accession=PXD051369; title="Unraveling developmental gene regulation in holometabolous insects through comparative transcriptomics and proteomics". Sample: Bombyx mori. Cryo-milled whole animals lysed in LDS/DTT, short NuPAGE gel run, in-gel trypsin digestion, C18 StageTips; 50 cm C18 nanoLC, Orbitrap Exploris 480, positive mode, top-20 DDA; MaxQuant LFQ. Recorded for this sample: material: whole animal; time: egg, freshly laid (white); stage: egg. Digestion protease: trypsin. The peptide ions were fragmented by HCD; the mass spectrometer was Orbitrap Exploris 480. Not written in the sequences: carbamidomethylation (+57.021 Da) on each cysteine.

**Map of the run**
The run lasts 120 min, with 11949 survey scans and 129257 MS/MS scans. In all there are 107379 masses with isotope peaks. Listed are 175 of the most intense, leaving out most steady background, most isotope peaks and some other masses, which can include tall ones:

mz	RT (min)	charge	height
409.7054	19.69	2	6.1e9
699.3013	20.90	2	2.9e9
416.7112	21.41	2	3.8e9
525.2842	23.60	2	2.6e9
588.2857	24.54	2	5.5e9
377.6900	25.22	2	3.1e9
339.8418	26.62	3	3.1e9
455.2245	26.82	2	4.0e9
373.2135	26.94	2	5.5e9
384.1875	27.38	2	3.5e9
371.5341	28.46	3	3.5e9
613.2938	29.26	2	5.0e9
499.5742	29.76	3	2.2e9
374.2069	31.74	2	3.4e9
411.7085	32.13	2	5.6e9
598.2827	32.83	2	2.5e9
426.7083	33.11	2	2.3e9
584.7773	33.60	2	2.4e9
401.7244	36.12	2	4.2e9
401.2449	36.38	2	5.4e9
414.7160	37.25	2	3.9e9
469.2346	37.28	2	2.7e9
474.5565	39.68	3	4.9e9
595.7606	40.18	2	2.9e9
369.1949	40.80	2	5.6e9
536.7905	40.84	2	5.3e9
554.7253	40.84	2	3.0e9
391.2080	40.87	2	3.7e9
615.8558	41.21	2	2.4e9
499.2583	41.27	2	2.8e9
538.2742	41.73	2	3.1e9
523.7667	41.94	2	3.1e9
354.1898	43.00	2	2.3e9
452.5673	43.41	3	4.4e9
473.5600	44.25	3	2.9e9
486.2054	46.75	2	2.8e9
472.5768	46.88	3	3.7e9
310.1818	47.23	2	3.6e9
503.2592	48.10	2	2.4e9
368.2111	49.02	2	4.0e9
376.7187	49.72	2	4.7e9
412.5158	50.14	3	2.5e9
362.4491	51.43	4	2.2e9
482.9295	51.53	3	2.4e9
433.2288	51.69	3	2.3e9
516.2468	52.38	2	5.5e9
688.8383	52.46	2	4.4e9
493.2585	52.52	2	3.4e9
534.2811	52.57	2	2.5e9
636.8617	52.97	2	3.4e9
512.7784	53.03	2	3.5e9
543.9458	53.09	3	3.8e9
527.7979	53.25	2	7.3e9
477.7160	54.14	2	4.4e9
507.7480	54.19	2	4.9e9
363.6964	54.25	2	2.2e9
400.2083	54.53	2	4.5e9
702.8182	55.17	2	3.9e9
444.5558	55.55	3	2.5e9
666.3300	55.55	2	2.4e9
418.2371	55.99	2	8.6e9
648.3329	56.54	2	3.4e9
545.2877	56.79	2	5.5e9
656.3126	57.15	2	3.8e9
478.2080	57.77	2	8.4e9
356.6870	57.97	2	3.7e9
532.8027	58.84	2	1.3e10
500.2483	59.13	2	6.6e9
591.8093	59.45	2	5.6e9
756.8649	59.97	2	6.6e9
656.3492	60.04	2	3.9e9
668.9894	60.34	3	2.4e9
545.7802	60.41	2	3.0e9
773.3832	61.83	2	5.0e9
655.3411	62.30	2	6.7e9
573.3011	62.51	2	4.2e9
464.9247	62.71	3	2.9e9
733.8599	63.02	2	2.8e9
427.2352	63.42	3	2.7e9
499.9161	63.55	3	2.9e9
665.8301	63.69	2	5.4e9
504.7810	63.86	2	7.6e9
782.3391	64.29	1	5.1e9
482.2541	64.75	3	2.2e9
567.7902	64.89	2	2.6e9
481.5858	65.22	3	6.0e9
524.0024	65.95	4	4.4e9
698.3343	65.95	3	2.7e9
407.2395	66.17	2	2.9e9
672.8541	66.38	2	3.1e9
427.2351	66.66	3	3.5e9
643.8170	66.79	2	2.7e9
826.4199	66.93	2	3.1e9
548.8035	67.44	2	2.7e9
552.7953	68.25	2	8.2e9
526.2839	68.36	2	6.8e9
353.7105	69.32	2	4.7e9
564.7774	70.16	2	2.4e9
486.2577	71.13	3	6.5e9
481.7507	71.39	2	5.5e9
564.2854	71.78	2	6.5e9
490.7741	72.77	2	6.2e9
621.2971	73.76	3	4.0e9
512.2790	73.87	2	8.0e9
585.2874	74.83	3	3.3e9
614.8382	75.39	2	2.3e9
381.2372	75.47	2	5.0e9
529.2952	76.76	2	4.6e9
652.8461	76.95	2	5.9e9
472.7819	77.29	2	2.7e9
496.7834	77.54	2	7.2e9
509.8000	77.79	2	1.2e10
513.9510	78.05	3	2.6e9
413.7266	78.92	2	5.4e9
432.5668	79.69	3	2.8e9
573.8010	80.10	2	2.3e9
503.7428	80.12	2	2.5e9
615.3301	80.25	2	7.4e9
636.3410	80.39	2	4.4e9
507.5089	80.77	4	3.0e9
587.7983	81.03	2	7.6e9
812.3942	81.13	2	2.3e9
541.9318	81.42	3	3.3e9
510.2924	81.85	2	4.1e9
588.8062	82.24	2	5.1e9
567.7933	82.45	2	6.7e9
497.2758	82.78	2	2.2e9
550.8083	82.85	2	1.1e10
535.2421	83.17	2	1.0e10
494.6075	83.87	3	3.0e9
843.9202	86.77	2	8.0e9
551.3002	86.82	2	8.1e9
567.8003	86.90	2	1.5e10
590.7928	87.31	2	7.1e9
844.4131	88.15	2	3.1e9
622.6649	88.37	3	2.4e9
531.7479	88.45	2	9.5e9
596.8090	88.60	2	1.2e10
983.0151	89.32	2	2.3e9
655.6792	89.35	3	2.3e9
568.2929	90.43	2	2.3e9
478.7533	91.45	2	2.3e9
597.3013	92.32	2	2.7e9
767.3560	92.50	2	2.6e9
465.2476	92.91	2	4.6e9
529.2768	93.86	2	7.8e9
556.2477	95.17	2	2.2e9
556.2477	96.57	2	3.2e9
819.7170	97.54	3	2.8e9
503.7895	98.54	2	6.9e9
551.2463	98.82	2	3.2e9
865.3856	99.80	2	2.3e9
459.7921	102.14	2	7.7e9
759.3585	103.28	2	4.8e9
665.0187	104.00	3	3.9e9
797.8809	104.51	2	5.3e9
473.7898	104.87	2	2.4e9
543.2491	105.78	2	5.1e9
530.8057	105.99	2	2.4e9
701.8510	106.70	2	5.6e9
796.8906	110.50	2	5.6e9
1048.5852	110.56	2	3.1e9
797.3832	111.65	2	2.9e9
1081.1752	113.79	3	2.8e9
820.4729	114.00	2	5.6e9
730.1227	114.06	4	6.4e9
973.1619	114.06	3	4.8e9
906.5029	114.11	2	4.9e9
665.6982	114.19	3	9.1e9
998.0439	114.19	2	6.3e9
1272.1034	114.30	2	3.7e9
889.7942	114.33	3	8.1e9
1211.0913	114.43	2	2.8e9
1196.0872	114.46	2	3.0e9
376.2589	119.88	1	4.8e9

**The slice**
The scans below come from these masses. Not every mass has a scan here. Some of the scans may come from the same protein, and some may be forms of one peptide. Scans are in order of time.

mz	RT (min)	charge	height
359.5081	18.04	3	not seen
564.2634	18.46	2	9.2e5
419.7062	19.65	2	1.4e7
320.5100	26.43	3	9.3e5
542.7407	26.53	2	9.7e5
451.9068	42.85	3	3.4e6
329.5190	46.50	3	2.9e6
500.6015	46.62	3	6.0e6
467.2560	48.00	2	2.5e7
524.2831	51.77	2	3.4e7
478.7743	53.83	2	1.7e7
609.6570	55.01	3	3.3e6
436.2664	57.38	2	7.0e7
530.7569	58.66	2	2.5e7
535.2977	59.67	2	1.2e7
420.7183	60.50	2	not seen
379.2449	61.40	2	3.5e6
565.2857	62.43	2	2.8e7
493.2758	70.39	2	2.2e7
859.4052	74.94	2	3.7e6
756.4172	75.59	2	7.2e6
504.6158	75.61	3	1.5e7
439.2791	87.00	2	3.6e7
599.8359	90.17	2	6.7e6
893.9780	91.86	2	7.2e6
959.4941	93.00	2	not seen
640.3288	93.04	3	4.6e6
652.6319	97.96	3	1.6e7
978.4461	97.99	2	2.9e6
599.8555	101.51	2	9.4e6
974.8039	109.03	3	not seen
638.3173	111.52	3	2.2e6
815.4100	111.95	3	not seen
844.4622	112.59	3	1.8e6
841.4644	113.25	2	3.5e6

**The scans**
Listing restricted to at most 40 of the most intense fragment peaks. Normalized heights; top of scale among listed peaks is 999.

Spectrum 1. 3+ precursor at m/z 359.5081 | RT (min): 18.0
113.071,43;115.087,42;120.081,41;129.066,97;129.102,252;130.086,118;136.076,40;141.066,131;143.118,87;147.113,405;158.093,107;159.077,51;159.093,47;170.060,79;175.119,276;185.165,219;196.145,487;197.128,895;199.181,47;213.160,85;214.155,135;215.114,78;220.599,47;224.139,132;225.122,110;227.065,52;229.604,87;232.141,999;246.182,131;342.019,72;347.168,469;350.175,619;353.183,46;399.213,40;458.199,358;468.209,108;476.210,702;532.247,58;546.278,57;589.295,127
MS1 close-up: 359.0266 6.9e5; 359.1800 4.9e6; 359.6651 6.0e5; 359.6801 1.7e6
Candidate sequences:
1) GETDKFHSR (low, 60%)
2) anything else (low, 40%)
Protein: ATP-dependent (S)-NAD(P)H-hydrate dehydratase (A0A8R1WHT8), if the peptide is right
Peaks accounted for:
175.119	y1
158.093	y1-NH3
546.278	y4
159.077	a2
120.081	Imm-F
399.213	y3

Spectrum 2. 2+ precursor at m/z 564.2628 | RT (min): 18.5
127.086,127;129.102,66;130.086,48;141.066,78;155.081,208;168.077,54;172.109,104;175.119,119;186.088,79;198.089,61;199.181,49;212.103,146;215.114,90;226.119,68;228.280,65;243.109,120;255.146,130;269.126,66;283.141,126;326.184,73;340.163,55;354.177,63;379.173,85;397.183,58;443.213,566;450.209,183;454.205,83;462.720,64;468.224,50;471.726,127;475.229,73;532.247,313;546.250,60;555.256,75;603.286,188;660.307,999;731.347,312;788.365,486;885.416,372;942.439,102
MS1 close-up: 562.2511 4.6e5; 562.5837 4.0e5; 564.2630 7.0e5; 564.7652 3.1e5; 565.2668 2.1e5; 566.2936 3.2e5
Candidate sequences:
1) GGAGPGAGAGGNER (high, 99%)
Protein: Eukaryotic translation initiation factor 4H (733087, Q0ZB75)
Peaks accounted for:
660.307	y7
443.213	y10 2+
788.365	y9
885.416	y10
532.247	y5
731.347	y8
155.081	int(GP)
603.286	y6
450.209	b7-H2O
212.103	int(GPG)
127.086	int(GP-CO)
471.726	y11 2+
283.141	int(GAGP)
243.109	b4
175.119	y1
942.439	y11
215.114	a4
379.173	b6-H2O
186.088	b3
555.256	p-H2O 2+
475.229	y4
226.119	int(AGP)
462.720	y11-H2O 2+
354.177	int(PGAGA)
397.183	b6
340.163	b5
168.077	b3-H2O
468.224	b7

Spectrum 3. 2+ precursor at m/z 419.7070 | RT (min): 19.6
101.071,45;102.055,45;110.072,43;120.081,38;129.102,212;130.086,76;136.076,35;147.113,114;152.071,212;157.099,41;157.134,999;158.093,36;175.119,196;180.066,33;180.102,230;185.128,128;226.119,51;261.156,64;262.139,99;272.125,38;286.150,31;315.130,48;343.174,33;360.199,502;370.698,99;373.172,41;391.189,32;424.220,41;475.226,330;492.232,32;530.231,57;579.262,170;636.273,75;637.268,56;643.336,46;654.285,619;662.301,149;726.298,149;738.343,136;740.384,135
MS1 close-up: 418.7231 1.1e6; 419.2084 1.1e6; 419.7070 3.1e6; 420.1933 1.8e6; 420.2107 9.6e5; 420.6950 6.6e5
Candidate sequences:
1) VGEQYNK via the M+1 peak (fairly high, 85%)
2) anything else (very low, 15%)
Protein: Presequence protease, mitochondrial (A0A8R2AIX7)
Peaks accounted for:
129.102	a2
738.343	y6
147.113	y1
130.086	y1-NH3
261.156	y2
101.071	Imm-Q
102.055	Imm-E
424.220	y3
157.099	b2
136.076	Imm-Y

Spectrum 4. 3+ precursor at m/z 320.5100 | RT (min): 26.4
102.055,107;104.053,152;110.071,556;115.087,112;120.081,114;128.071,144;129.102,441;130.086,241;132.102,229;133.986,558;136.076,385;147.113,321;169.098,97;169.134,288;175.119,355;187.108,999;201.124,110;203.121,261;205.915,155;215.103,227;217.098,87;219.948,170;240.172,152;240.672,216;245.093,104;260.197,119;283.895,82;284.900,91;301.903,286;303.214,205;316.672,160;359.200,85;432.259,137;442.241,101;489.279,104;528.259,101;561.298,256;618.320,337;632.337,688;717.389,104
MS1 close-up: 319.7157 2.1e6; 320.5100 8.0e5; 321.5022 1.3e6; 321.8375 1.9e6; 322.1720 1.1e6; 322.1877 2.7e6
Candidate sequences:
1) IDVAEEKR (high, 99%)
Protein: Eukaryotic translation initiation factor 4H (733087, Q0ZB75)
Peaks accounted for:
632.337	y5
175.119	y1
561.298	y4
303.214	y2
316.672	y5 2+
432.259	y3
201.124	a2
102.055	Imm-E

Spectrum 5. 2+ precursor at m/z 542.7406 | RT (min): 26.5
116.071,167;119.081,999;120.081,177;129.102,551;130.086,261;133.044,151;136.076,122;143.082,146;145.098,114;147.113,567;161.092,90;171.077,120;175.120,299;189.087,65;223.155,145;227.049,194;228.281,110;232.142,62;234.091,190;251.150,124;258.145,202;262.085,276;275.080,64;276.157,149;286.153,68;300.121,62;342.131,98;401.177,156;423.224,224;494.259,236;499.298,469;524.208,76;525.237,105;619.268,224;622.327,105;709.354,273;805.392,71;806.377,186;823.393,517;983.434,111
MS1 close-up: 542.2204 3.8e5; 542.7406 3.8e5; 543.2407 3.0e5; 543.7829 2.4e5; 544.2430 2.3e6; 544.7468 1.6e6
Candidate sequences:
1) TCNSQAFEK (high, 99%)
Protein: ATP-dependent (S)-NAD(P)H-hydrate dehydratase (A0A8R1WHT8)
Peaks accounted for:
147.113	y1
129.102	y1-H2O
823.393	y7
262.085	b2
709.354	y6
130.086	y1-NH3
494.259	y4
423.224	y3
258.145	y2-H2O
234.091	a2
806.377	y7-NH3
120.081	Imm-F
401.177	int(NSQA)
133.044	Imm-C(cam)
276.157	y2
983.434	y8
622.327	y5
805.392	y7-H2O
275.080	int(CN)

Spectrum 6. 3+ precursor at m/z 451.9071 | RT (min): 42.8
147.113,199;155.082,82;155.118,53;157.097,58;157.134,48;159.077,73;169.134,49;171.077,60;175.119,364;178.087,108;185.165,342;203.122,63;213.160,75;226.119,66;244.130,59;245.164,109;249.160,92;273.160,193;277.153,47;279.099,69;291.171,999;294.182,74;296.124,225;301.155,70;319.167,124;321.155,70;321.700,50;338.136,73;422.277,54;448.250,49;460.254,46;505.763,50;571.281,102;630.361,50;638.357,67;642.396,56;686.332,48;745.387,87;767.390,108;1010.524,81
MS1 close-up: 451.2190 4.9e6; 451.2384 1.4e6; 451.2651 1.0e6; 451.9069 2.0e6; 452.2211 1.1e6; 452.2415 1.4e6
Candidate sequences:
1) LVMDKETDKFK (high, 99%)
Protein: Eukaryotic translation initiation factor 4H (733087, Q0ZB75)
Peaks accounted for:
185.165	a2
147.113	y1
767.390	y6
571.281	y9 2+
1010.524	y8
213.160	b2
294.182	y2
638.357	y5
422.277	y3
505.763	y8 2+
448.250	y7 2+
277.153	y2-NH3

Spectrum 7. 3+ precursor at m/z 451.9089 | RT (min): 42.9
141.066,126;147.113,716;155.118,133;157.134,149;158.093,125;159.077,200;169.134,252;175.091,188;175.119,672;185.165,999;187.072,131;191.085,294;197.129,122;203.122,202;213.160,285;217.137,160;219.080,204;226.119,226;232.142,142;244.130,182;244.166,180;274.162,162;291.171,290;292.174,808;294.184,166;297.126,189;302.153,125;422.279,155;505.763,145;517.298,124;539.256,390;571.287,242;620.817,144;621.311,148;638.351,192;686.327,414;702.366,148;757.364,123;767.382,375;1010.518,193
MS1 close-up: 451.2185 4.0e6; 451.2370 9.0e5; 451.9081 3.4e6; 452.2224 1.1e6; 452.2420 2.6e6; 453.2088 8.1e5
Same precursor as scan 6 and at about the same time. The peaks in common include that scan's b2, y1, y2, y3, y5, y8, y8 2+ and y9 2+.
Candidate sequences:
1) LVMDKETDKFK (high, 99%)
Protein: Eukaryotic translation initiation factor 4H (733087, Q0ZB75)
Peaks accounted for:
185.165	a2
147.113	y1
213.160	b2
571.287	y9 2+
1010.518	y8
638.351	y5
294.184	y2
422.279	y3
505.763	y8 2+
620.817	y10 2+

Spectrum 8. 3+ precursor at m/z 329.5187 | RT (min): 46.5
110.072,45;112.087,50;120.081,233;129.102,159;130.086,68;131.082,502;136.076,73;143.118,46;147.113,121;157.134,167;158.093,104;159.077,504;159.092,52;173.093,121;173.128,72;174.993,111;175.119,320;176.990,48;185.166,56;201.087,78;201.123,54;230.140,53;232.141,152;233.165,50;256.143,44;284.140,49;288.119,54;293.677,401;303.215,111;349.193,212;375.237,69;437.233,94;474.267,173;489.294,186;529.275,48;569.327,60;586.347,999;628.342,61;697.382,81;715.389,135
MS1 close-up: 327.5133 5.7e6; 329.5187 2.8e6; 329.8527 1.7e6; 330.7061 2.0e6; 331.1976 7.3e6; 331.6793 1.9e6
Candidate sequences:
1) LSAEPWKR (high, 99%)
Protein: Presequence protease, mitochondrial (A0A8R2AIX7)
Peaks accounted for:
586.347	y4
159.077	int(SA)
131.082	int(SA-CO)
293.677	y4 2+
175.119	y1
349.193	y5-H2O 2+
489.294	y3
715.389	y5
173.093	int(AE-CO)
303.215	y2
158.093	y1-NH3
437.233	y7 2+
697.382	y5-H2O
201.087	int(AE)
173.128	a2
201.123	b2
288.119	int(SAE)
159.092	Imm-W
112.087	Imm-R-NH3
284.140	int(PW)
256.143	int(PW-CO)

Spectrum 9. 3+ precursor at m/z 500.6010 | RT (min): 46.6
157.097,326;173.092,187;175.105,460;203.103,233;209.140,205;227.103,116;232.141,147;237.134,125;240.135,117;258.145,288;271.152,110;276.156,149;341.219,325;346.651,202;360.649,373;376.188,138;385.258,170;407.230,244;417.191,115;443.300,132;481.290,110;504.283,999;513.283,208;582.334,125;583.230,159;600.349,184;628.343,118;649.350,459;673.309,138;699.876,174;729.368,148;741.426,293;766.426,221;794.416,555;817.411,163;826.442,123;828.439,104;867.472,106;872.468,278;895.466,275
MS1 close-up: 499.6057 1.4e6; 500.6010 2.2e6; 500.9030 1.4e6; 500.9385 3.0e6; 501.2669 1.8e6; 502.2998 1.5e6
Candidate sequences:
1) TTGGRPLPSEPPYK (fairly high, 90%)
Protein: Eukaryotic translation initiation factor 4H (733087, Q0ZB75)
Peaks accounted for:
504.283	y4
175.105	a2
649.350	y12 2+
407.230	y3
203.103	b2
699.876	y13 2+
817.411	y7
271.152	int(GGR)
867.472	b9

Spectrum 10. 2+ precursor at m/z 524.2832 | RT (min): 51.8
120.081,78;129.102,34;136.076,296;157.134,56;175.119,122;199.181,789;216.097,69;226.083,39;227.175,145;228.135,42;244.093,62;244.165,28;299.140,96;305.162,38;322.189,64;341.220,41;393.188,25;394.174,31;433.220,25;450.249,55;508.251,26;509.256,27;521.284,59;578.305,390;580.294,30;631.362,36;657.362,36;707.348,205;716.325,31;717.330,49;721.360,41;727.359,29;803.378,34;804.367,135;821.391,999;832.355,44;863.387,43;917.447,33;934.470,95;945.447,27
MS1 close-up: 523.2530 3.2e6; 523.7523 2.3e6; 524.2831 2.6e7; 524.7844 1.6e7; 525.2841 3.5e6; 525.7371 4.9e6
Candidate sequences:
1) LINEGAQFR (high, 99%)
Protein: Presequence protease, mitochondrial (A0A8R2AIX7)
Peaks accounted for:
821.391	y7
199.181	a2
578.305	y5
707.348	y6
227.175	b2
804.367	y7-NH3
175.119	y1
934.470	y8
120.081	Imm-F
216.097	int(NE-CO)
322.189	y2
244.093	int(NE)
521.284	y4
450.249	y3
228.135	int(IN)
341.220	b3
226.083	int(NE-H2O)
305.162	y2-NH3
803.378	y7-H2O
917.447	y8-NH3
433.220	y3-NH3

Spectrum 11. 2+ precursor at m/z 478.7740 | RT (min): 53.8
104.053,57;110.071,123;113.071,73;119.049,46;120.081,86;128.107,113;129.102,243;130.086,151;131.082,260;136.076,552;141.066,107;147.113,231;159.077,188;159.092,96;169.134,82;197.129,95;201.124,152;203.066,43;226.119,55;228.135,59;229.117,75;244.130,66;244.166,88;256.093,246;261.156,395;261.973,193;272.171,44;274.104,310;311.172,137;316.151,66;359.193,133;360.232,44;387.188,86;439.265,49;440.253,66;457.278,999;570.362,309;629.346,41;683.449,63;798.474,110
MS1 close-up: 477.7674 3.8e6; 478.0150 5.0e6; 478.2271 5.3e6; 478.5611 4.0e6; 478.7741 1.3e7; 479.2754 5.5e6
Candidate sequences:
1) ASDIIPVNK (high, 99%)
Protein: Presequence protease, mitochondrial (A0A8R2AIX7)
Peaks accounted for:
457.278	y4
261.156	y2
274.104	b3
570.362	y5
131.082	a2
256.093	b3-H2O
129.102	y1-H2O
147.113	y1
159.077	b2
201.124	int(DI-CO)
130.086	y1-NH3
311.172	int(PVN)
359.193	a4
798.474	y7
141.066	b2-H2O
197.129	int(PV)
387.188	b4
169.134	int(PV-CO)
229.117	int(DI)
244.130	y2-NH3
316.151	int(SDI)
440.253	y4-NH3
683.449	y6
439.265	y4-H2O
203.066	int(SD)

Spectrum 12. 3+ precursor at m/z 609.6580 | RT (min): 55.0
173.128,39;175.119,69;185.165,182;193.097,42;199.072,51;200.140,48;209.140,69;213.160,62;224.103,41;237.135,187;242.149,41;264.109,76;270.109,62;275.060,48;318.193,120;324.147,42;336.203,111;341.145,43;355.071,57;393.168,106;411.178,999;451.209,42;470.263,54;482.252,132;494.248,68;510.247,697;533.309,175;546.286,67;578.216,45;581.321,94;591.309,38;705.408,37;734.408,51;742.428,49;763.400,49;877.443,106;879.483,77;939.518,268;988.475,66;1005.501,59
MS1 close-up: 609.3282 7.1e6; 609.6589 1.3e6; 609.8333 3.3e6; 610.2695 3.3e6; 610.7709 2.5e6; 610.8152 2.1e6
Candidate sequences:
1) ESAASLEAKPHQAIAFR via the M+1 peak (fairly high, 85%)
2) anything else (very low, 15%)
Protein: Presequence protease, mitochondrial (A0A8R2AIX7)
Peaks accounted for:
939.518	y8
175.119	y1
270.109	b3-H2O
470.263	y8 2+
734.408	y13 2+
199.072	b2-H2O
341.145	b4-H2O
705.408	y6

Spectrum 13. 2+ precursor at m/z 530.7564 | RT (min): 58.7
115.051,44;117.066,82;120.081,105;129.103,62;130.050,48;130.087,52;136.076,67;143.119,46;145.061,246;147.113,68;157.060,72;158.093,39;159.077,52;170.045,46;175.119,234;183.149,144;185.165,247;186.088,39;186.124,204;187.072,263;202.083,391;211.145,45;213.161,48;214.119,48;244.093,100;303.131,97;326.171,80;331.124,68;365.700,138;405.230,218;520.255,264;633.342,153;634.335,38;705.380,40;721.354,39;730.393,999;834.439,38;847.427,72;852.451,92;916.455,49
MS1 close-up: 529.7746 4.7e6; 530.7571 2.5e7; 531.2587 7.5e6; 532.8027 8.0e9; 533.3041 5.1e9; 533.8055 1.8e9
Candidate sequences:
1) SGGEPIDMVR (high, 99%)
Protein: Presequence protease, mitochondrial (A0A8R2AIX7)
Peaks accounted for:
730.393	y6
202.083	b3
520.255	y4
187.072	int(GE)
145.061	b2
175.119	y1
405.230	y3
633.342	y5
183.149	int(PI-CO)
365.700	y6 2+
244.093	int(GGE)
303.131	a4
117.066	a2
326.171	int(PID)
331.124	b4
159.077	int(GE-CO)
916.455	y8
211.145	int(PI)
115.051	int(GG)
158.093	y1-NH3

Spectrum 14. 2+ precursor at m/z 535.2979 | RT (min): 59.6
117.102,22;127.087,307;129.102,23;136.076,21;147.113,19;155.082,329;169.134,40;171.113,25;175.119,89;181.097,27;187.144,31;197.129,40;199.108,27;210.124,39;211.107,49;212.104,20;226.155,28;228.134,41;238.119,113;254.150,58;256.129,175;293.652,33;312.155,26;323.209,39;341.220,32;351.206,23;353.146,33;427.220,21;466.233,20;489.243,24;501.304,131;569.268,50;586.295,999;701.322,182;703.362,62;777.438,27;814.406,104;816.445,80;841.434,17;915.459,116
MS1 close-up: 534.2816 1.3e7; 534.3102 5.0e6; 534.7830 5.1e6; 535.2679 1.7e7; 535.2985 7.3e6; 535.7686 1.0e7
Candidate sequences:
1) GPVLSDPSGLK (high, 99%)
Protein: Presequence protease, mitochondrial (A0A8R2AIX7)
Peaks accounted for:
155.082	b2
127.087	a2
501.304	y5
816.445	y8
703.362	y7
254.150	b3
226.155	a3
129.102	y1-H2O
147.113	y1

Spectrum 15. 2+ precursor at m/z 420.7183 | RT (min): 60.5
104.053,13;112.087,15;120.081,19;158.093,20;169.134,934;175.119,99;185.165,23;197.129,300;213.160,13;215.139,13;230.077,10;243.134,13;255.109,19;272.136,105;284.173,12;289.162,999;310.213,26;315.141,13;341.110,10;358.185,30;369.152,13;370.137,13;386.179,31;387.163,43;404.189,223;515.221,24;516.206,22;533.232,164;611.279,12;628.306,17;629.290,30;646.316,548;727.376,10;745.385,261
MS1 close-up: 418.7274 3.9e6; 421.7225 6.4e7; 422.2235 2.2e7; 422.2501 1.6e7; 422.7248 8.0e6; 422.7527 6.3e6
Candidate sequences:
1) MNFLTSK (low, 60%)
2) anything else (low, 40%)
Protein: ATP-dependent (S)-NAD(P)H-hydrate dehydratase (A0A8R1WHT8), if the peptide is right
Peaks accounted for:
120.081	Imm-F
104.053	Imm-M

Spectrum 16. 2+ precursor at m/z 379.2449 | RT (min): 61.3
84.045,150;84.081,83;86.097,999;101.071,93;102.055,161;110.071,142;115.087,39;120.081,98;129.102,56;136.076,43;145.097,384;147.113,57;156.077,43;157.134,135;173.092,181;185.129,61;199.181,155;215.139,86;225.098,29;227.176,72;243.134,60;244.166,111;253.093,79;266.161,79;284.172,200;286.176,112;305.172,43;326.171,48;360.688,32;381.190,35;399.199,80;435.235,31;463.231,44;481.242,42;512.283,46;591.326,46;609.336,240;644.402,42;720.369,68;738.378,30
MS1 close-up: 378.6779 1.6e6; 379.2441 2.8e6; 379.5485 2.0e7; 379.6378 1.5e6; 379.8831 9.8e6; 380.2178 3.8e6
Candidate sequences:
1) ISSLLPK (medium, 65%)
2) LTSLVPK (very low, 20%)
The evidence is split between these peptides.
Protein: ATP-dependent (S)-NAD(P)H-hydrate dehydratase (A0A8R1WHT8), if the peptide is right
Fragments explained for the first candidate:
86.097	Imm-L/I
244.166	y2
84.081	Imm-K-NH3
147.113	y1
129.102	y1-H2O
644.402	y6
Probable second peptide in the scan: TAILEPLDHK (3+, m/z 379.55): b2 173.092, y2 284.172, b3 286.176, y3 399.199, y4 512.283, y5 609.336, y6 738.378

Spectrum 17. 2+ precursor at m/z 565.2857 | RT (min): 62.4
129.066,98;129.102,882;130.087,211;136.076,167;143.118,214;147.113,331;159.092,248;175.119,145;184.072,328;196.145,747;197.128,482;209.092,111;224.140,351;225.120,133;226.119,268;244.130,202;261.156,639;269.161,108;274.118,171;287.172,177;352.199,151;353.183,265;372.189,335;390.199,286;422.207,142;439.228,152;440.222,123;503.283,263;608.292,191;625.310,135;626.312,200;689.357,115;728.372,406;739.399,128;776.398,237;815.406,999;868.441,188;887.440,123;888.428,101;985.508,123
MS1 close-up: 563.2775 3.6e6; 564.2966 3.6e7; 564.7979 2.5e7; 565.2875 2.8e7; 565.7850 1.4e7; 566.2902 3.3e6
Candidate sequences:
1) GSGLSYGYGIR (fairly high, 90%)
Protein: Presequence protease, mitochondrial (A0A8R2AIX7)
Peaks accounted for:
815.406	y7
728.372	y6
184.072	b3-H2O
136.076	Imm-Y
175.119	y1
985.508	y9

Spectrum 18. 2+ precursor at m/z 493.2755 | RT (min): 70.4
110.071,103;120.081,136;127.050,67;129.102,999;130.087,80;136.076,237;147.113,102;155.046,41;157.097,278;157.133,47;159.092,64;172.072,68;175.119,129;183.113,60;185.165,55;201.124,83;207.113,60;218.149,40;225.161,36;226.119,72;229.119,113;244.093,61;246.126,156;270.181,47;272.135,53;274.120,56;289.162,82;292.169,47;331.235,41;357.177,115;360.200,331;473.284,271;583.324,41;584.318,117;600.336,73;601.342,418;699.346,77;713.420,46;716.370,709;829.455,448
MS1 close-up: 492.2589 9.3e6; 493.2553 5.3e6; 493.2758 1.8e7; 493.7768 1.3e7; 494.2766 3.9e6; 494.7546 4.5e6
Candidate sequences:
1) GVLDQLANR (high, 99%)
Protein: Presequence protease, mitochondrial (A0A8R2AIX7)
Peaks accounted for:
129.102	a2
716.370	y6
829.455	y7
601.342	y5
360.200	y3
157.097	b2
473.284	y4
175.119	y1
584.318	y5-NH3
357.177	int(LDQ)
229.119	int(LD)
201.124	int(LD-CO)
289.162	y2
699.346	y6-NH3
244.093	int(DQ)
272.135	y2-NH3
270.181	b3

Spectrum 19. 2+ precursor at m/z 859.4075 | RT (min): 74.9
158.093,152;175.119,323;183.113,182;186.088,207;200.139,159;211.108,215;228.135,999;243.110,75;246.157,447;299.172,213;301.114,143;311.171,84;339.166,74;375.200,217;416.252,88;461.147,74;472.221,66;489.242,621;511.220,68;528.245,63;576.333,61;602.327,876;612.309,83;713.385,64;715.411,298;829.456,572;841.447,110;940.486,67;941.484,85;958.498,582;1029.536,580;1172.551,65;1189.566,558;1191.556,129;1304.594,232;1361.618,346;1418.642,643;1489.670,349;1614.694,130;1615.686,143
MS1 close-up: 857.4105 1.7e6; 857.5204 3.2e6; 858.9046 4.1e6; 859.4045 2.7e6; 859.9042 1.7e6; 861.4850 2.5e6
Candidate sequences:
1) LNAGGDCAENILNEAR via the M+1 peak (high, 99%)
Protein: Presequence protease, mitochondrial (A0A8R2AIX7)
Peaks accounted for:
228.135	b2
602.327	y5
1418.642	y13
489.242	y4
958.498	y8
1029.536	y9
829.456	y7
1189.566	y10
246.157	y2
1489.670	y14
1361.618	y12
175.119	y1
715.411	y6
1304.594	y11
375.200	y3
211.108	b2-NH3
299.172	b3
186.088	int(NA)
200.139	a2
158.093	y1-NH3
301.114	int(AGGD)
941.484	y8-H2O isotope
243.110	int(NAG)
339.166	b4-NH3
511.220	b6-NH3
940.486	y8-H2O
472.221	y4-NH3
528.245	b6

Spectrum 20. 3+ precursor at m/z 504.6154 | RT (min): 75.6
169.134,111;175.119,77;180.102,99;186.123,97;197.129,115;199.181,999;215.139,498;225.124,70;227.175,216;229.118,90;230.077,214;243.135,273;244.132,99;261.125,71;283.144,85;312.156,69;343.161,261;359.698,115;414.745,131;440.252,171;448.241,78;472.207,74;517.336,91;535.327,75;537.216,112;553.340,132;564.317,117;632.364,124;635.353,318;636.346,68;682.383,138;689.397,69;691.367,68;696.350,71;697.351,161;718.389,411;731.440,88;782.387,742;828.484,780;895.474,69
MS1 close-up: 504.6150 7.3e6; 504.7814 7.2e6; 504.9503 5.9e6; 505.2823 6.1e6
Candidate sequences:
1) IELDNVPVDKLEK (fairly high, 90%)
Protein: Presequence protease, mitochondrial (A0A8R2AIX7)
Peaks accounted for:
828.484	y7
215.139	a2
635.353	y11 2+
243.135	b2
343.161	int(LDN)
440.252	int(PVDK)
682.383	int(PVDKLE)
553.340	int(PVDKL)
414.745	y7 2+
632.364	y5
517.336	y4
731.440	y6
472.207	int(ELDN)
225.124	b2-H2O
312.156	int(PVD)
691.367	y12-NH3 2+

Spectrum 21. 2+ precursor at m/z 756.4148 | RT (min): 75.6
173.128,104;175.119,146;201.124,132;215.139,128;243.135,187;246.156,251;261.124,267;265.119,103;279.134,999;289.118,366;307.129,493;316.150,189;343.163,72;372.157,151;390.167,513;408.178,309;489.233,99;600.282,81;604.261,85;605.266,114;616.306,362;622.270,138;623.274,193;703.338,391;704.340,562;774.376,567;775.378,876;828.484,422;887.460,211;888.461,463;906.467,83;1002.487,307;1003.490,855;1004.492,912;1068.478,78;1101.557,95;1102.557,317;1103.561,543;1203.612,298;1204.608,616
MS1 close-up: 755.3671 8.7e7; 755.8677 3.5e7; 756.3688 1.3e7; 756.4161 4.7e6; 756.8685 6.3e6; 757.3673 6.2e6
Candidate sequences:
1) IELDNVPVDKLEK (low, 60%)
2) anything else (low, 40%)
Protein: Presequence protease, mitochondrial (A0A8R2AIX7), if the peptide is right
Peaks accounted for:
828.484	y7
243.135	b2
215.139	a2

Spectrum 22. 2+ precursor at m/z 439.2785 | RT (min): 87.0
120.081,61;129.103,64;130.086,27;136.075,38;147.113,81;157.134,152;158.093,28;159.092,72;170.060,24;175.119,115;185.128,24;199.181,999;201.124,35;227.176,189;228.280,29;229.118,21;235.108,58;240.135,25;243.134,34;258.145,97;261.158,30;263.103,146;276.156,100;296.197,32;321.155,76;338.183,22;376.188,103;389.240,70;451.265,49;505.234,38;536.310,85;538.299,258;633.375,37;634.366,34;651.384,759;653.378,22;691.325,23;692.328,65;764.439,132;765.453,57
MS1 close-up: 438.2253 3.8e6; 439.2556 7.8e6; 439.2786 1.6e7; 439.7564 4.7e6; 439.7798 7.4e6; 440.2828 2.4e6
Candidate sequences:
1) LILSLYR (high, 98%)
Protein: Presequence protease, mitochondrial (A0A8R2AIX7)
Peaks accounted for:
199.181	a2
651.384	y5
538.299	y4
227.176	b2
175.119	y1
321.155	y2-NH3
451.265	y3
136.075	Imm-Y
633.375	y5-H2O
201.124	int(LS)
158.093	y1-NH3
338.183	y2

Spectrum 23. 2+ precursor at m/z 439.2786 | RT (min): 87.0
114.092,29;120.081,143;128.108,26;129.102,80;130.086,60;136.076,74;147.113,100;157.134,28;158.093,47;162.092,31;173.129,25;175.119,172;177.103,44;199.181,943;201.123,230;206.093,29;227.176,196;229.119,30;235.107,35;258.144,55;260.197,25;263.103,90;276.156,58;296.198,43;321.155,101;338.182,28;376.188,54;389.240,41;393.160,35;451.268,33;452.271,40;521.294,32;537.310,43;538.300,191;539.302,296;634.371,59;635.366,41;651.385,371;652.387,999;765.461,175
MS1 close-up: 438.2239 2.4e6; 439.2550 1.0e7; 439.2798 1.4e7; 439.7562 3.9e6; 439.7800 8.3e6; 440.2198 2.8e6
The same precursor as scan 22 and at about the same time. The peaks in common include that scan's b2, y1, y2, y3, y4 and y5.
Candidate sequences:
1) LILSLYR (high, 99%)
Protein: Presequence protease, mitochondrial (A0A8R2AIX7)
Peaks accounted for:
199.181	a2
651.385	y5
201.123	int(LS)
227.176	b2
538.300	y4
175.119	y1
321.155	y2-NH3
136.076	Imm-Y
158.093	y1-NH3
451.268	y3
338.182	y2
173.129	int(LS-CO)

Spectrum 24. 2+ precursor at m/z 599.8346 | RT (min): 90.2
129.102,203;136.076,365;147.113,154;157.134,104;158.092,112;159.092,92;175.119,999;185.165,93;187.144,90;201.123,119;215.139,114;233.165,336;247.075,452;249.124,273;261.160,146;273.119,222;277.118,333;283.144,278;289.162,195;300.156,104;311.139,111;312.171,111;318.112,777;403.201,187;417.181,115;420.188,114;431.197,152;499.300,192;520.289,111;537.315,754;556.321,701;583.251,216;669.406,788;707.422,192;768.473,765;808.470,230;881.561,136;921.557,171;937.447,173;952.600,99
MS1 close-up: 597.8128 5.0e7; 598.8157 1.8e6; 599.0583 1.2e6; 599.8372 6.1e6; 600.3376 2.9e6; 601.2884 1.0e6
Candidate sequences:
1) MDAIVIGPGLGR (high, 99%)
Protein: ATP-dependent (S)-NAD(P)H-hydrate dehydratase (A0A8R1WHT8)
Peaks accounted for:
175.119	y1
669.406	y7
318.112	b3
768.473	y8
556.321	y6
247.075	b2
499.300	y5
403.201	a4
431.197	b4
881.561	y9
158.092	y1-NH3
300.156	int(DAI)
952.600	y10

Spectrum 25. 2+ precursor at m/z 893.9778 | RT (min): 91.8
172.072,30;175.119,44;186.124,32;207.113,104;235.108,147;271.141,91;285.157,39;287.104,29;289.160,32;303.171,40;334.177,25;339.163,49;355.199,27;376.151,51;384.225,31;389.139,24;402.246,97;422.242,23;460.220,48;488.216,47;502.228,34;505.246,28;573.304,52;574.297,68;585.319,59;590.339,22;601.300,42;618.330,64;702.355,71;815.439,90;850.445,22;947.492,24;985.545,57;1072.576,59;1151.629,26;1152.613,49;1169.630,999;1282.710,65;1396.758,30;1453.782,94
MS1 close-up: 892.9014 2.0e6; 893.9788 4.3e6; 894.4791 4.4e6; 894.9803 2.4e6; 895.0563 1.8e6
Candidate sequences:
1) AYVGNLPSGIIQGDINR (high, 99%)
Protein: Eukaryotic translation initiation factor 4H (733087, Q0ZB75)
Peaks accounted for:
1169.630	y11
235.108	b2
207.113	a2
402.246	y3
1453.782	y14
271.141	int(VGN)
815.439	y7
702.355	y6
574.297	y5
1282.710	y12
618.330	b6
585.319	y11 2+
1072.576	y10
985.545	y9
1152.613	y11-NH3
488.216	b5-NH3
175.119	y1
601.300	b6-NH3
285.157	int(GNL)
289.160	y2
384.225	int(VGNL)
172.072	int(GN)
1396.758	y13
505.246	b5
355.199	int(LPSG)
1151.629	y11-H2O
334.177	b3

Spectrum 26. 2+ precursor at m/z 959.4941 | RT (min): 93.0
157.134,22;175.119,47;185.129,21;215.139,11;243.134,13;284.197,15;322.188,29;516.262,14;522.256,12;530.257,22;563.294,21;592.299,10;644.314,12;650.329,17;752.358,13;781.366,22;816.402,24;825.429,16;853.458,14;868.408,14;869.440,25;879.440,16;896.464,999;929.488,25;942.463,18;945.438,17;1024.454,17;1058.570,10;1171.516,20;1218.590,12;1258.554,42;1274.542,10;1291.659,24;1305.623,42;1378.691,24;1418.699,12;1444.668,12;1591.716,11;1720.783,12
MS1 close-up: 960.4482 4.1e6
Candidate sequences:
1) ELVSAISCVSAEAVQGAAR (fairly high, 90%)
Protein: Presequence protease, mitochondrial (A0A8R2AIX7)
Peaks accounted for:
175.119	y1
1305.623	y13
942.463	y10-NH3
243.134	b2
644.314	y13-H2O 2+
1218.590	y12
1418.699	y14
215.139	a2
Probable second peptide in the scan: AIVM[+15.9949]AHAPDHVEFSVSFQDMSPQYR (3+, m/z 960.11): b2 185.129, b3 284.197, y4 563.294, y5 650.329, y6 781.366, y8 1024.454, y9 1171.516, y10 1258.554, y13 1591.716

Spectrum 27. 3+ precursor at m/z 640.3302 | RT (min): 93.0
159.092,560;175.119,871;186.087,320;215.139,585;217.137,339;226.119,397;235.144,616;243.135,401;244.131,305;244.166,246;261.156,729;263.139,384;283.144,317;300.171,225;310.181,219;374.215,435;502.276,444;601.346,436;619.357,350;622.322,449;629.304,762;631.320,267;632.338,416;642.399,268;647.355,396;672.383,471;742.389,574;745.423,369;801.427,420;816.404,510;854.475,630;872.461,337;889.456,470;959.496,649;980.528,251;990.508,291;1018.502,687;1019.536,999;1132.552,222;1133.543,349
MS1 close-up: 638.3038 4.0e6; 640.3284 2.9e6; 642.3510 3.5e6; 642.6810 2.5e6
Candidate sequences:
1) ELVSAISCVSAEAVQGAAR via the M+1 peak (high, 99%)
Protein: Presequence protease, mitochondrial (A0A8R2AIX7)
Peaks accounted for:
175.119	y1
959.496	b9
215.139	a2
672.383	y7
502.276	y5
601.346	y6
374.215	y4
801.427	y8
243.135	b2
872.461	y9
300.171	y3-NH3

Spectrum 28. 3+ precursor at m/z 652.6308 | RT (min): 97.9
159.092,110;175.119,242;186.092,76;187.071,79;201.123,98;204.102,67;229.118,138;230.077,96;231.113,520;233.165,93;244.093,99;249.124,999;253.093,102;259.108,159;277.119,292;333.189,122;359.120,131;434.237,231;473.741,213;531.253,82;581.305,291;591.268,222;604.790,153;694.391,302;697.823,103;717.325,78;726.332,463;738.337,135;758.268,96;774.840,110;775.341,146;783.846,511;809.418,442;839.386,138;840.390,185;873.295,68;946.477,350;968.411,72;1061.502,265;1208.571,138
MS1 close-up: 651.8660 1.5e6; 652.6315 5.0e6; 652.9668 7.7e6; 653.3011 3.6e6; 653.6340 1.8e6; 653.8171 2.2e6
Candidate sequences:
1) EFLDGGEFDHDLFTSAR (high, 99%)
Protein: Presequence protease, mitochondrial (A0A8R2AIX7)
Peaks accounted for:
249.124	a2
783.846	y14 2+
726.332	y13 2+
809.418	y7
946.477	y8
694.391	y6
277.119	b2
581.305	y5
1061.502	y9
175.119	y1
434.237	y4
473.741	y8 2+
840.390	y15 2+
259.108	b2-H2O
604.790	y10 2+
775.341	y14-NH3 2+
229.118	int(LD)
1208.571	y10
359.120	int(DGGE)
333.189	y3
774.840	y14-H2O 2+
697.823	y12 2+
253.093	int(DH)
244.093	int(GGE)
201.123	int(LD-CO)
230.077	int(DGG)
531.253	y9 2+
187.071	int(GE)
717.325	y13-H2O 2+

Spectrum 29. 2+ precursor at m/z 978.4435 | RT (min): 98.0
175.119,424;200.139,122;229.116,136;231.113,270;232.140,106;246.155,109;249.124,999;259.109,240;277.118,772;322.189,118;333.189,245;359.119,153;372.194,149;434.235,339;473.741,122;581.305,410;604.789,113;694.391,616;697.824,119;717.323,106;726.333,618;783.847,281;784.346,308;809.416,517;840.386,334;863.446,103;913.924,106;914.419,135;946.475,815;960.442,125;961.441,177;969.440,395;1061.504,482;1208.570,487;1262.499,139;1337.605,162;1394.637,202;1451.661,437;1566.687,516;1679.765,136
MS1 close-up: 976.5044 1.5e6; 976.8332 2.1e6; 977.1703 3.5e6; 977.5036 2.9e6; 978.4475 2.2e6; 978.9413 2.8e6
Same neutral mass as scan 28, in a different charge state and at about the same time. Recurring here: that scan's y8 2+, y9, y10, y10 2+, y12 2+, y13 2+, y14 2+ and y15 2+.
Candidate sequences:
1) EFLDGGEFDHDLFTSAR (high, 99%)
Protein: Presequence protease, mitochondrial (A0A8R2AIX7)
Peaks accounted for:
249.124	a2
946.475	y8
277.118	b2
726.333	y13 2+
694.391	y6
809.416	y7
1566.687	y14
1208.570	y10
1061.504	y9
1451.661	y13
175.119	y1
581.305	y5
969.440	p-H2O 2+
434.235	y4
840.386	y15 2+
784.346	y14 2+ isotope
783.847	y14 2+
333.189	y3
259.109	b2-H2O
1394.637	y12
1337.605	y11
359.119	int(DGGE)
372.194	b3-H2O
1262.499	b11
1679.765	y15
914.419	y16 2+ isotope
473.741	y8 2+
697.824	y12 2+
604.789	y10 2+
246.155	y2
717.323	y13-H2O 2+
913.924	y16 2+

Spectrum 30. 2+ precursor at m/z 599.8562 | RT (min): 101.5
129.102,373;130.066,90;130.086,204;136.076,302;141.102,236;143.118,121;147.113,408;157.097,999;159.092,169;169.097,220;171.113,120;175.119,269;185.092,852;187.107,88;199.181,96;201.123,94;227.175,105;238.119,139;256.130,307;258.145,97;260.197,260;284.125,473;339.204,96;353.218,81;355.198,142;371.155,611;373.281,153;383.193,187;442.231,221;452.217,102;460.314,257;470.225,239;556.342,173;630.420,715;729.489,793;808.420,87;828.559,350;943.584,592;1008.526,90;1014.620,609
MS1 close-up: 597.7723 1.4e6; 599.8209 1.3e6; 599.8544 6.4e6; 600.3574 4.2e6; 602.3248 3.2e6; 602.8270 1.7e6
Candidate sequences:
1) SPADVVGLSLLK (high, 99%)
Protein: Presequence protease, mitochondrial (A0A8R2AIX7)
Peaks accounted for:
157.097	a2
185.092	b2
729.489	y7
630.420	y6
371.155	b4
1014.620	y10
943.584	y9
284.125	int(PAD)
147.113	y1
129.102	y1-H2O
828.559	y8
256.130	b3
260.197	y2
460.314	y4
470.225	b5
141.102	int(PA-CO)
442.231	a5
169.097	int(PA)
130.086	y1-NH3
383.193	int(PADV)
556.342	y11 2+
373.281	y3
238.119	b3-H2O
143.118	int(GL-CO)
171.113	int(GL)
227.175	int(LL)
452.217	b5-H2O
258.145	int(GLS)
199.181	int(LL-CO)
201.123	int(LS)
808.420	b9-H2O

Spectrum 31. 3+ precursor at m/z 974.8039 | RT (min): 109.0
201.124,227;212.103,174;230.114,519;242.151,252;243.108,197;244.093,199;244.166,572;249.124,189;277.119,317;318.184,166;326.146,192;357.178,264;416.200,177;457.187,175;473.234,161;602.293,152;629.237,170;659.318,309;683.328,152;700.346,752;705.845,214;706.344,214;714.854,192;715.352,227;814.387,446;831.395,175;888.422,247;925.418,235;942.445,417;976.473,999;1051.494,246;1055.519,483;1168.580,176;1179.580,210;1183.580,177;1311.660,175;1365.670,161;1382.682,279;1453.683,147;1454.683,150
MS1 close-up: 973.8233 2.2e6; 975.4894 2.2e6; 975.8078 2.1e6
Candidate sequences: not identified

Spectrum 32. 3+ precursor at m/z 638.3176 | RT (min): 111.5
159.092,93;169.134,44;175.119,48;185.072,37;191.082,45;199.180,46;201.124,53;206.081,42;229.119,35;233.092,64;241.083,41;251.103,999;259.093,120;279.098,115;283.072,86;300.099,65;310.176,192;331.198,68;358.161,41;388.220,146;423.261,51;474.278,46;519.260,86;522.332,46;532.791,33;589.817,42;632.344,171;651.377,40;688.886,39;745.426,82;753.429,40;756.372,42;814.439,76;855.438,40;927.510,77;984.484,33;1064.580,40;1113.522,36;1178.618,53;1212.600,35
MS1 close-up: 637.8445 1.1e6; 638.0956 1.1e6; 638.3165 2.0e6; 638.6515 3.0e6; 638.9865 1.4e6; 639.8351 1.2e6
Candidate sequences:
1) DYEEVVNHLYEVLYK (high, 99%)
Protein: Presequence protease, mitochondrial (A0A8R2AIX7)
Peaks accounted for:
251.103	a2
310.176	y2
259.093	int(EE)
279.098	b2
927.510	y7
814.439	y6
201.124	int(EV-CO)
1178.618	y9
423.261	y3
522.332	y4
589.817	y9 2+
241.083	int(EE-H2O)
358.161	int(EEV)
1064.580	y8
651.377	y5
688.886	y11 2+
229.119	int(EV)
532.791	y8 2+
Probable second peptide in the scan: KPVALLMHGLLGSADDWLLMGPSK (4+, m/z 638.09): y3 331.198, y4 388.220, y5 519.260, y6 632.344, y7 745.426

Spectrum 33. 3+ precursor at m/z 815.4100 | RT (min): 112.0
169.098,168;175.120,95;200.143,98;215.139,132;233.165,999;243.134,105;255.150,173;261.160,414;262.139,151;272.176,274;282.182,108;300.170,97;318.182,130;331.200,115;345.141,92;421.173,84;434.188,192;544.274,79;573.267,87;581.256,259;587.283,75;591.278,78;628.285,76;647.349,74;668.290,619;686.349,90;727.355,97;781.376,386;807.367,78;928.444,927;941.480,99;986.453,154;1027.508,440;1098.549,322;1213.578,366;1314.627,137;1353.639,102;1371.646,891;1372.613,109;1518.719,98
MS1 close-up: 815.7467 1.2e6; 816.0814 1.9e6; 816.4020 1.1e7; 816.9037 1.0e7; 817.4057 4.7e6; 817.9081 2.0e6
Candidate sequences:
1) WLPALFDLSQSTVCVVCHPSK (fairly high, 90%)
Protein: Presequence protease, mitochondrial (A0A8R2AIX7)
Peaks accounted for:
272.176	a2
986.453	y8
331.200	y3
727.355	y6
300.170	b2
628.285	y5
Probable second peptide in the scan: LFGTDAVFLSFGDDK (2+, m/z 816.40): b2 261.160, y2 262.139, b3 318.182, y4 434.188, y5 581.256, y6 668.290, y7 781.376, y8 928.444, y9 1027.508, y10 1098.549, y11 1213.578, y12 1314.627, y13 1371.646, y14 1518.719

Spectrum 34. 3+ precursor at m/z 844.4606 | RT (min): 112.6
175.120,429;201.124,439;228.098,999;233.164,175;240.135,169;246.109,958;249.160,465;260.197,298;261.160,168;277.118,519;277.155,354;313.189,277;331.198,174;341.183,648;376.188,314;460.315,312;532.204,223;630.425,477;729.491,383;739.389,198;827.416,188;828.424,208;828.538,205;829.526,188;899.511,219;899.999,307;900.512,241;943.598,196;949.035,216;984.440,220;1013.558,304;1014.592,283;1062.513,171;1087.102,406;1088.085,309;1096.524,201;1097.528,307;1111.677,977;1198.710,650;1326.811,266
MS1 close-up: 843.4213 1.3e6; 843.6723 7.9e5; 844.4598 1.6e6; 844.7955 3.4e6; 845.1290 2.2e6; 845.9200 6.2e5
Compared with scan 30, the neutral mass is about 1332.66 Da heavier. Recurring here: that scan's y2, y4, y6, y7 and y9.
Candidate sequences:
1) SASLFEVVENEKSPADVVGLSLLK (high, 99%)
Protein: Presequence protease, mitochondrial (A0A8R2AIX7)
Peaks accounted for:
228.098	b3-H2O
1111.677	y11
246.109	b3
1198.710	y12
341.183	b4-H2O
277.118	int(FE)
630.425	y6
201.124	int(SL)
1087.102	y20 2+
729.491	y7
376.188	int(FEV)
460.315	y4
1013.558	y19 2+
260.197	y2
313.189	int(KSP)
1326.811	y13
899.511	y17 2+
949.035	y18 2+
943.598	y9
233.164	int(LF-CO)
261.160	int(LF)

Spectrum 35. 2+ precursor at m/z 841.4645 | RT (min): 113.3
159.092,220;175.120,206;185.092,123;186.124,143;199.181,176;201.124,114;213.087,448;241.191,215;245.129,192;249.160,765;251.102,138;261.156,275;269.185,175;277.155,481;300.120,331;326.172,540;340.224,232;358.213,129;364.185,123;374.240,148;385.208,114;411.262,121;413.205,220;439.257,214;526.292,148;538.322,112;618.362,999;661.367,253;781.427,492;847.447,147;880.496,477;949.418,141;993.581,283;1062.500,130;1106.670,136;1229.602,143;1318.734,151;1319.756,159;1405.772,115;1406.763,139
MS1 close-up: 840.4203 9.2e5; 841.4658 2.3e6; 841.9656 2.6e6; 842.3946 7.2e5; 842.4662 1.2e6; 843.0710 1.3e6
Candidate sequences:
1) IYSPDLIVYPFLNK (high, 99%)
Protein: ATP-dependent (S)-NAD(P)H-hydrate dehydratase (A0A8R1WHT8)
Peaks accounted for:
618.362	y5
249.160	a2
326.172	int(PDL)
781.427	y6
277.155	b2
880.496	y7
213.087	int(PD)
300.120	int(SPD)
993.581	y8
261.156	y2
413.205	int(SPDL)
439.257	int(PDLI)
245.129	int(PF)
1318.734	y11
374.240	y3
251.102	int(YS)
1106.670	y9
358.213	int(PFL)
185.092	int(SP)
364.185	b3
1405.772	y12
538.322	int(PDLIV)

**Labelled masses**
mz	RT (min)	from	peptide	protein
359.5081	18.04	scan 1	GETDKFHSR (uncertain)	ATP-dependent (S)-NAD(P)H-hydrate dehydratase (A0A8R1WHT8), if the peptide is right
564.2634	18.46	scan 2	GGAGPGAGAGGNER	Eukaryotic translation initiation factor 4H (Q0ZB75)
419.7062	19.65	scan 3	VGEQYNK via the M+1 peak	Presequence protease, mitochondrial (A0A8R2AIX7)
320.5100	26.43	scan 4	IDVAEEKR	Eukaryotic translation initiation factor 4H (Q0ZB75)
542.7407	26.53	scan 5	TCNSQAFEK	ATP-dependent (S)-NAD(P)H-hydrate dehydratase (A0A8R1WHT8)
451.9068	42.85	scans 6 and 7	LVMDKETDKFK	Eukaryotic translation initiation factor 4H (Q0ZB75)
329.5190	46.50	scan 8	LSAEPWKR	Presequence protease, mitochondrial (A0A8R2AIX7)
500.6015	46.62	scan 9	TTGGRPLPSEPPYK	Eukaryotic translation initiation factor 4H (Q0ZB75)
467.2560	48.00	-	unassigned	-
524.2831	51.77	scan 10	LINEGAQFR	Presequence protease, mitochondrial (A0A8R2AIX7)
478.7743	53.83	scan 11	ASDIIPVNK	Presequence protease, mitochondrial (A0A8R2AIX7)
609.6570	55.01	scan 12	ESAASLEAKPHQAIAFR via the M+1 peak	Presequence protease, mitochondrial (A0A8R2AIX7)
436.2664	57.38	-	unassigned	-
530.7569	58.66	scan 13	SGGEPIDMVR	Presequence protease, mitochondrial (A0A8R2AIX7)
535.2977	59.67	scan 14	GPVLSDPSGLK	Presequence protease, mitochondrial (A0A8R2AIX7)
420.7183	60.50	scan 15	MNFLTSK (uncertain)	ATP-dependent (S)-NAD(P)H-hydrate dehydratase (A0A8R1WHT8), if the peptide is right
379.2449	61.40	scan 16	ISSLLPK (uncertain)	ATP-dependent (S)-NAD(P)H-hydrate dehydratase (A0A8R1WHT8), if the peptide is right
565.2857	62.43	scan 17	GSGLSYGYGIR	Presequence protease, mitochondrial (A0A8R2AIX7)
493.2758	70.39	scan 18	GVLDQLANR	Presequence protease, mitochondrial (A0A8R2AIX7)
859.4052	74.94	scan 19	LNAGGDCAENILNEAR via the M+1 peak	Presequence protease, mitochondrial (A0A8R2AIX7)
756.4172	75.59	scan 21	IELDNVPVDKLEK (uncertain)	Presequence protease, mitochondrial (A0A8R2AIX7), if the peptide is right
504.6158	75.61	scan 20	IELDNVPVDKLEK	Presequence protease, mitochondrial (A0A8R2AIX7)
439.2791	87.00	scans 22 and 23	LILSLYR	Presequence protease, mitochondrial (A0A8R2AIX7)
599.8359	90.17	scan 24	MDAIVIGPGLGR	ATP-dependent (S)-NAD(P)H-hydrate dehydratase (A0A8R1WHT8)
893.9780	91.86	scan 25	AYVGNLPSGIIQGDINR	Eukaryotic translation initiation factor 4H (Q0ZB75)
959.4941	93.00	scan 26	ELVSAISCVSAEAVQGAAR	Presequence protease, mitochondrial (A0A8R2AIX7)
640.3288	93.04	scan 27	ELVSAISCVSAEAVQGAAR via the M+1 peak	Presequence protease, mitochondrial (A0A8R2AIX7)
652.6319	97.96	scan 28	EFLDGGEFDHDLFTSAR	Presequence protease, mitochondrial (A0A8R2AIX7)
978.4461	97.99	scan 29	EFLDGGEFDHDLFTSAR	Presequence protease, mitochondrial (A0A8R2AIX7)
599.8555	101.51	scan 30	SPADVVGLSLLK	Presequence protease, mitochondrial (A0A8R2AIX7)
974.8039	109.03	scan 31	unassigned	-
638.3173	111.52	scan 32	DYEEVVNHLYEVLYK	Presequence protease, mitochondrial (A0A8R2AIX7)
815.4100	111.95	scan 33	WLPALFDLSQSTVCVVCHPSK	Presequence protease, mitochondrial (A0A8R2AIX7)
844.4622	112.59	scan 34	SASLFEVVENEKSPADVVGLSLLK	Presequence protease, mitochondrial (A0A8R2AIX7)
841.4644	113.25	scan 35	IYSPDLIVYPFLNK	ATP-dependent (S)-NAD(P)H-hydrate dehydratase (A0A8R1WHT8)

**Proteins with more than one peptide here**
- Scans 2, 4, 6, 7, 9 and 25: 5 peptides of Eukaryotic translation initiation factor 4H (733087, Q0ZB75). These scans cover residues 25-55, 67-77, 109-116 and 159-172 of its 271 residues.
- Scans 3, 8, 10, 11, 12, 13, 14, 17, 18, 19, 20, 22, 23, 26, 27, 28, 29, 30, 32, 33 and 34: 18 peptides of Presequence protease, mitochondrial (A0A8R2AIX7). These scans cover residues 12-20, 75-83, 282-292, 341-353, 367-376, 387-403, 641-655, 670-678, 719-734, 757-764, 842-852, 860-866, 883-923, 928-953 and 955-975 of its 1003 residues. Scan 21 may belong here too.
- Scans 5, 24 and 35: 3 peptides of ATP-dependent (S)-NAD(P)H-hydrate dehydratase (A0A8R1WHT8). These scans cover residues 102-115, 128-139 and 295-303 of its 327 residues. Scans 1, 15 and 16 may belong here too.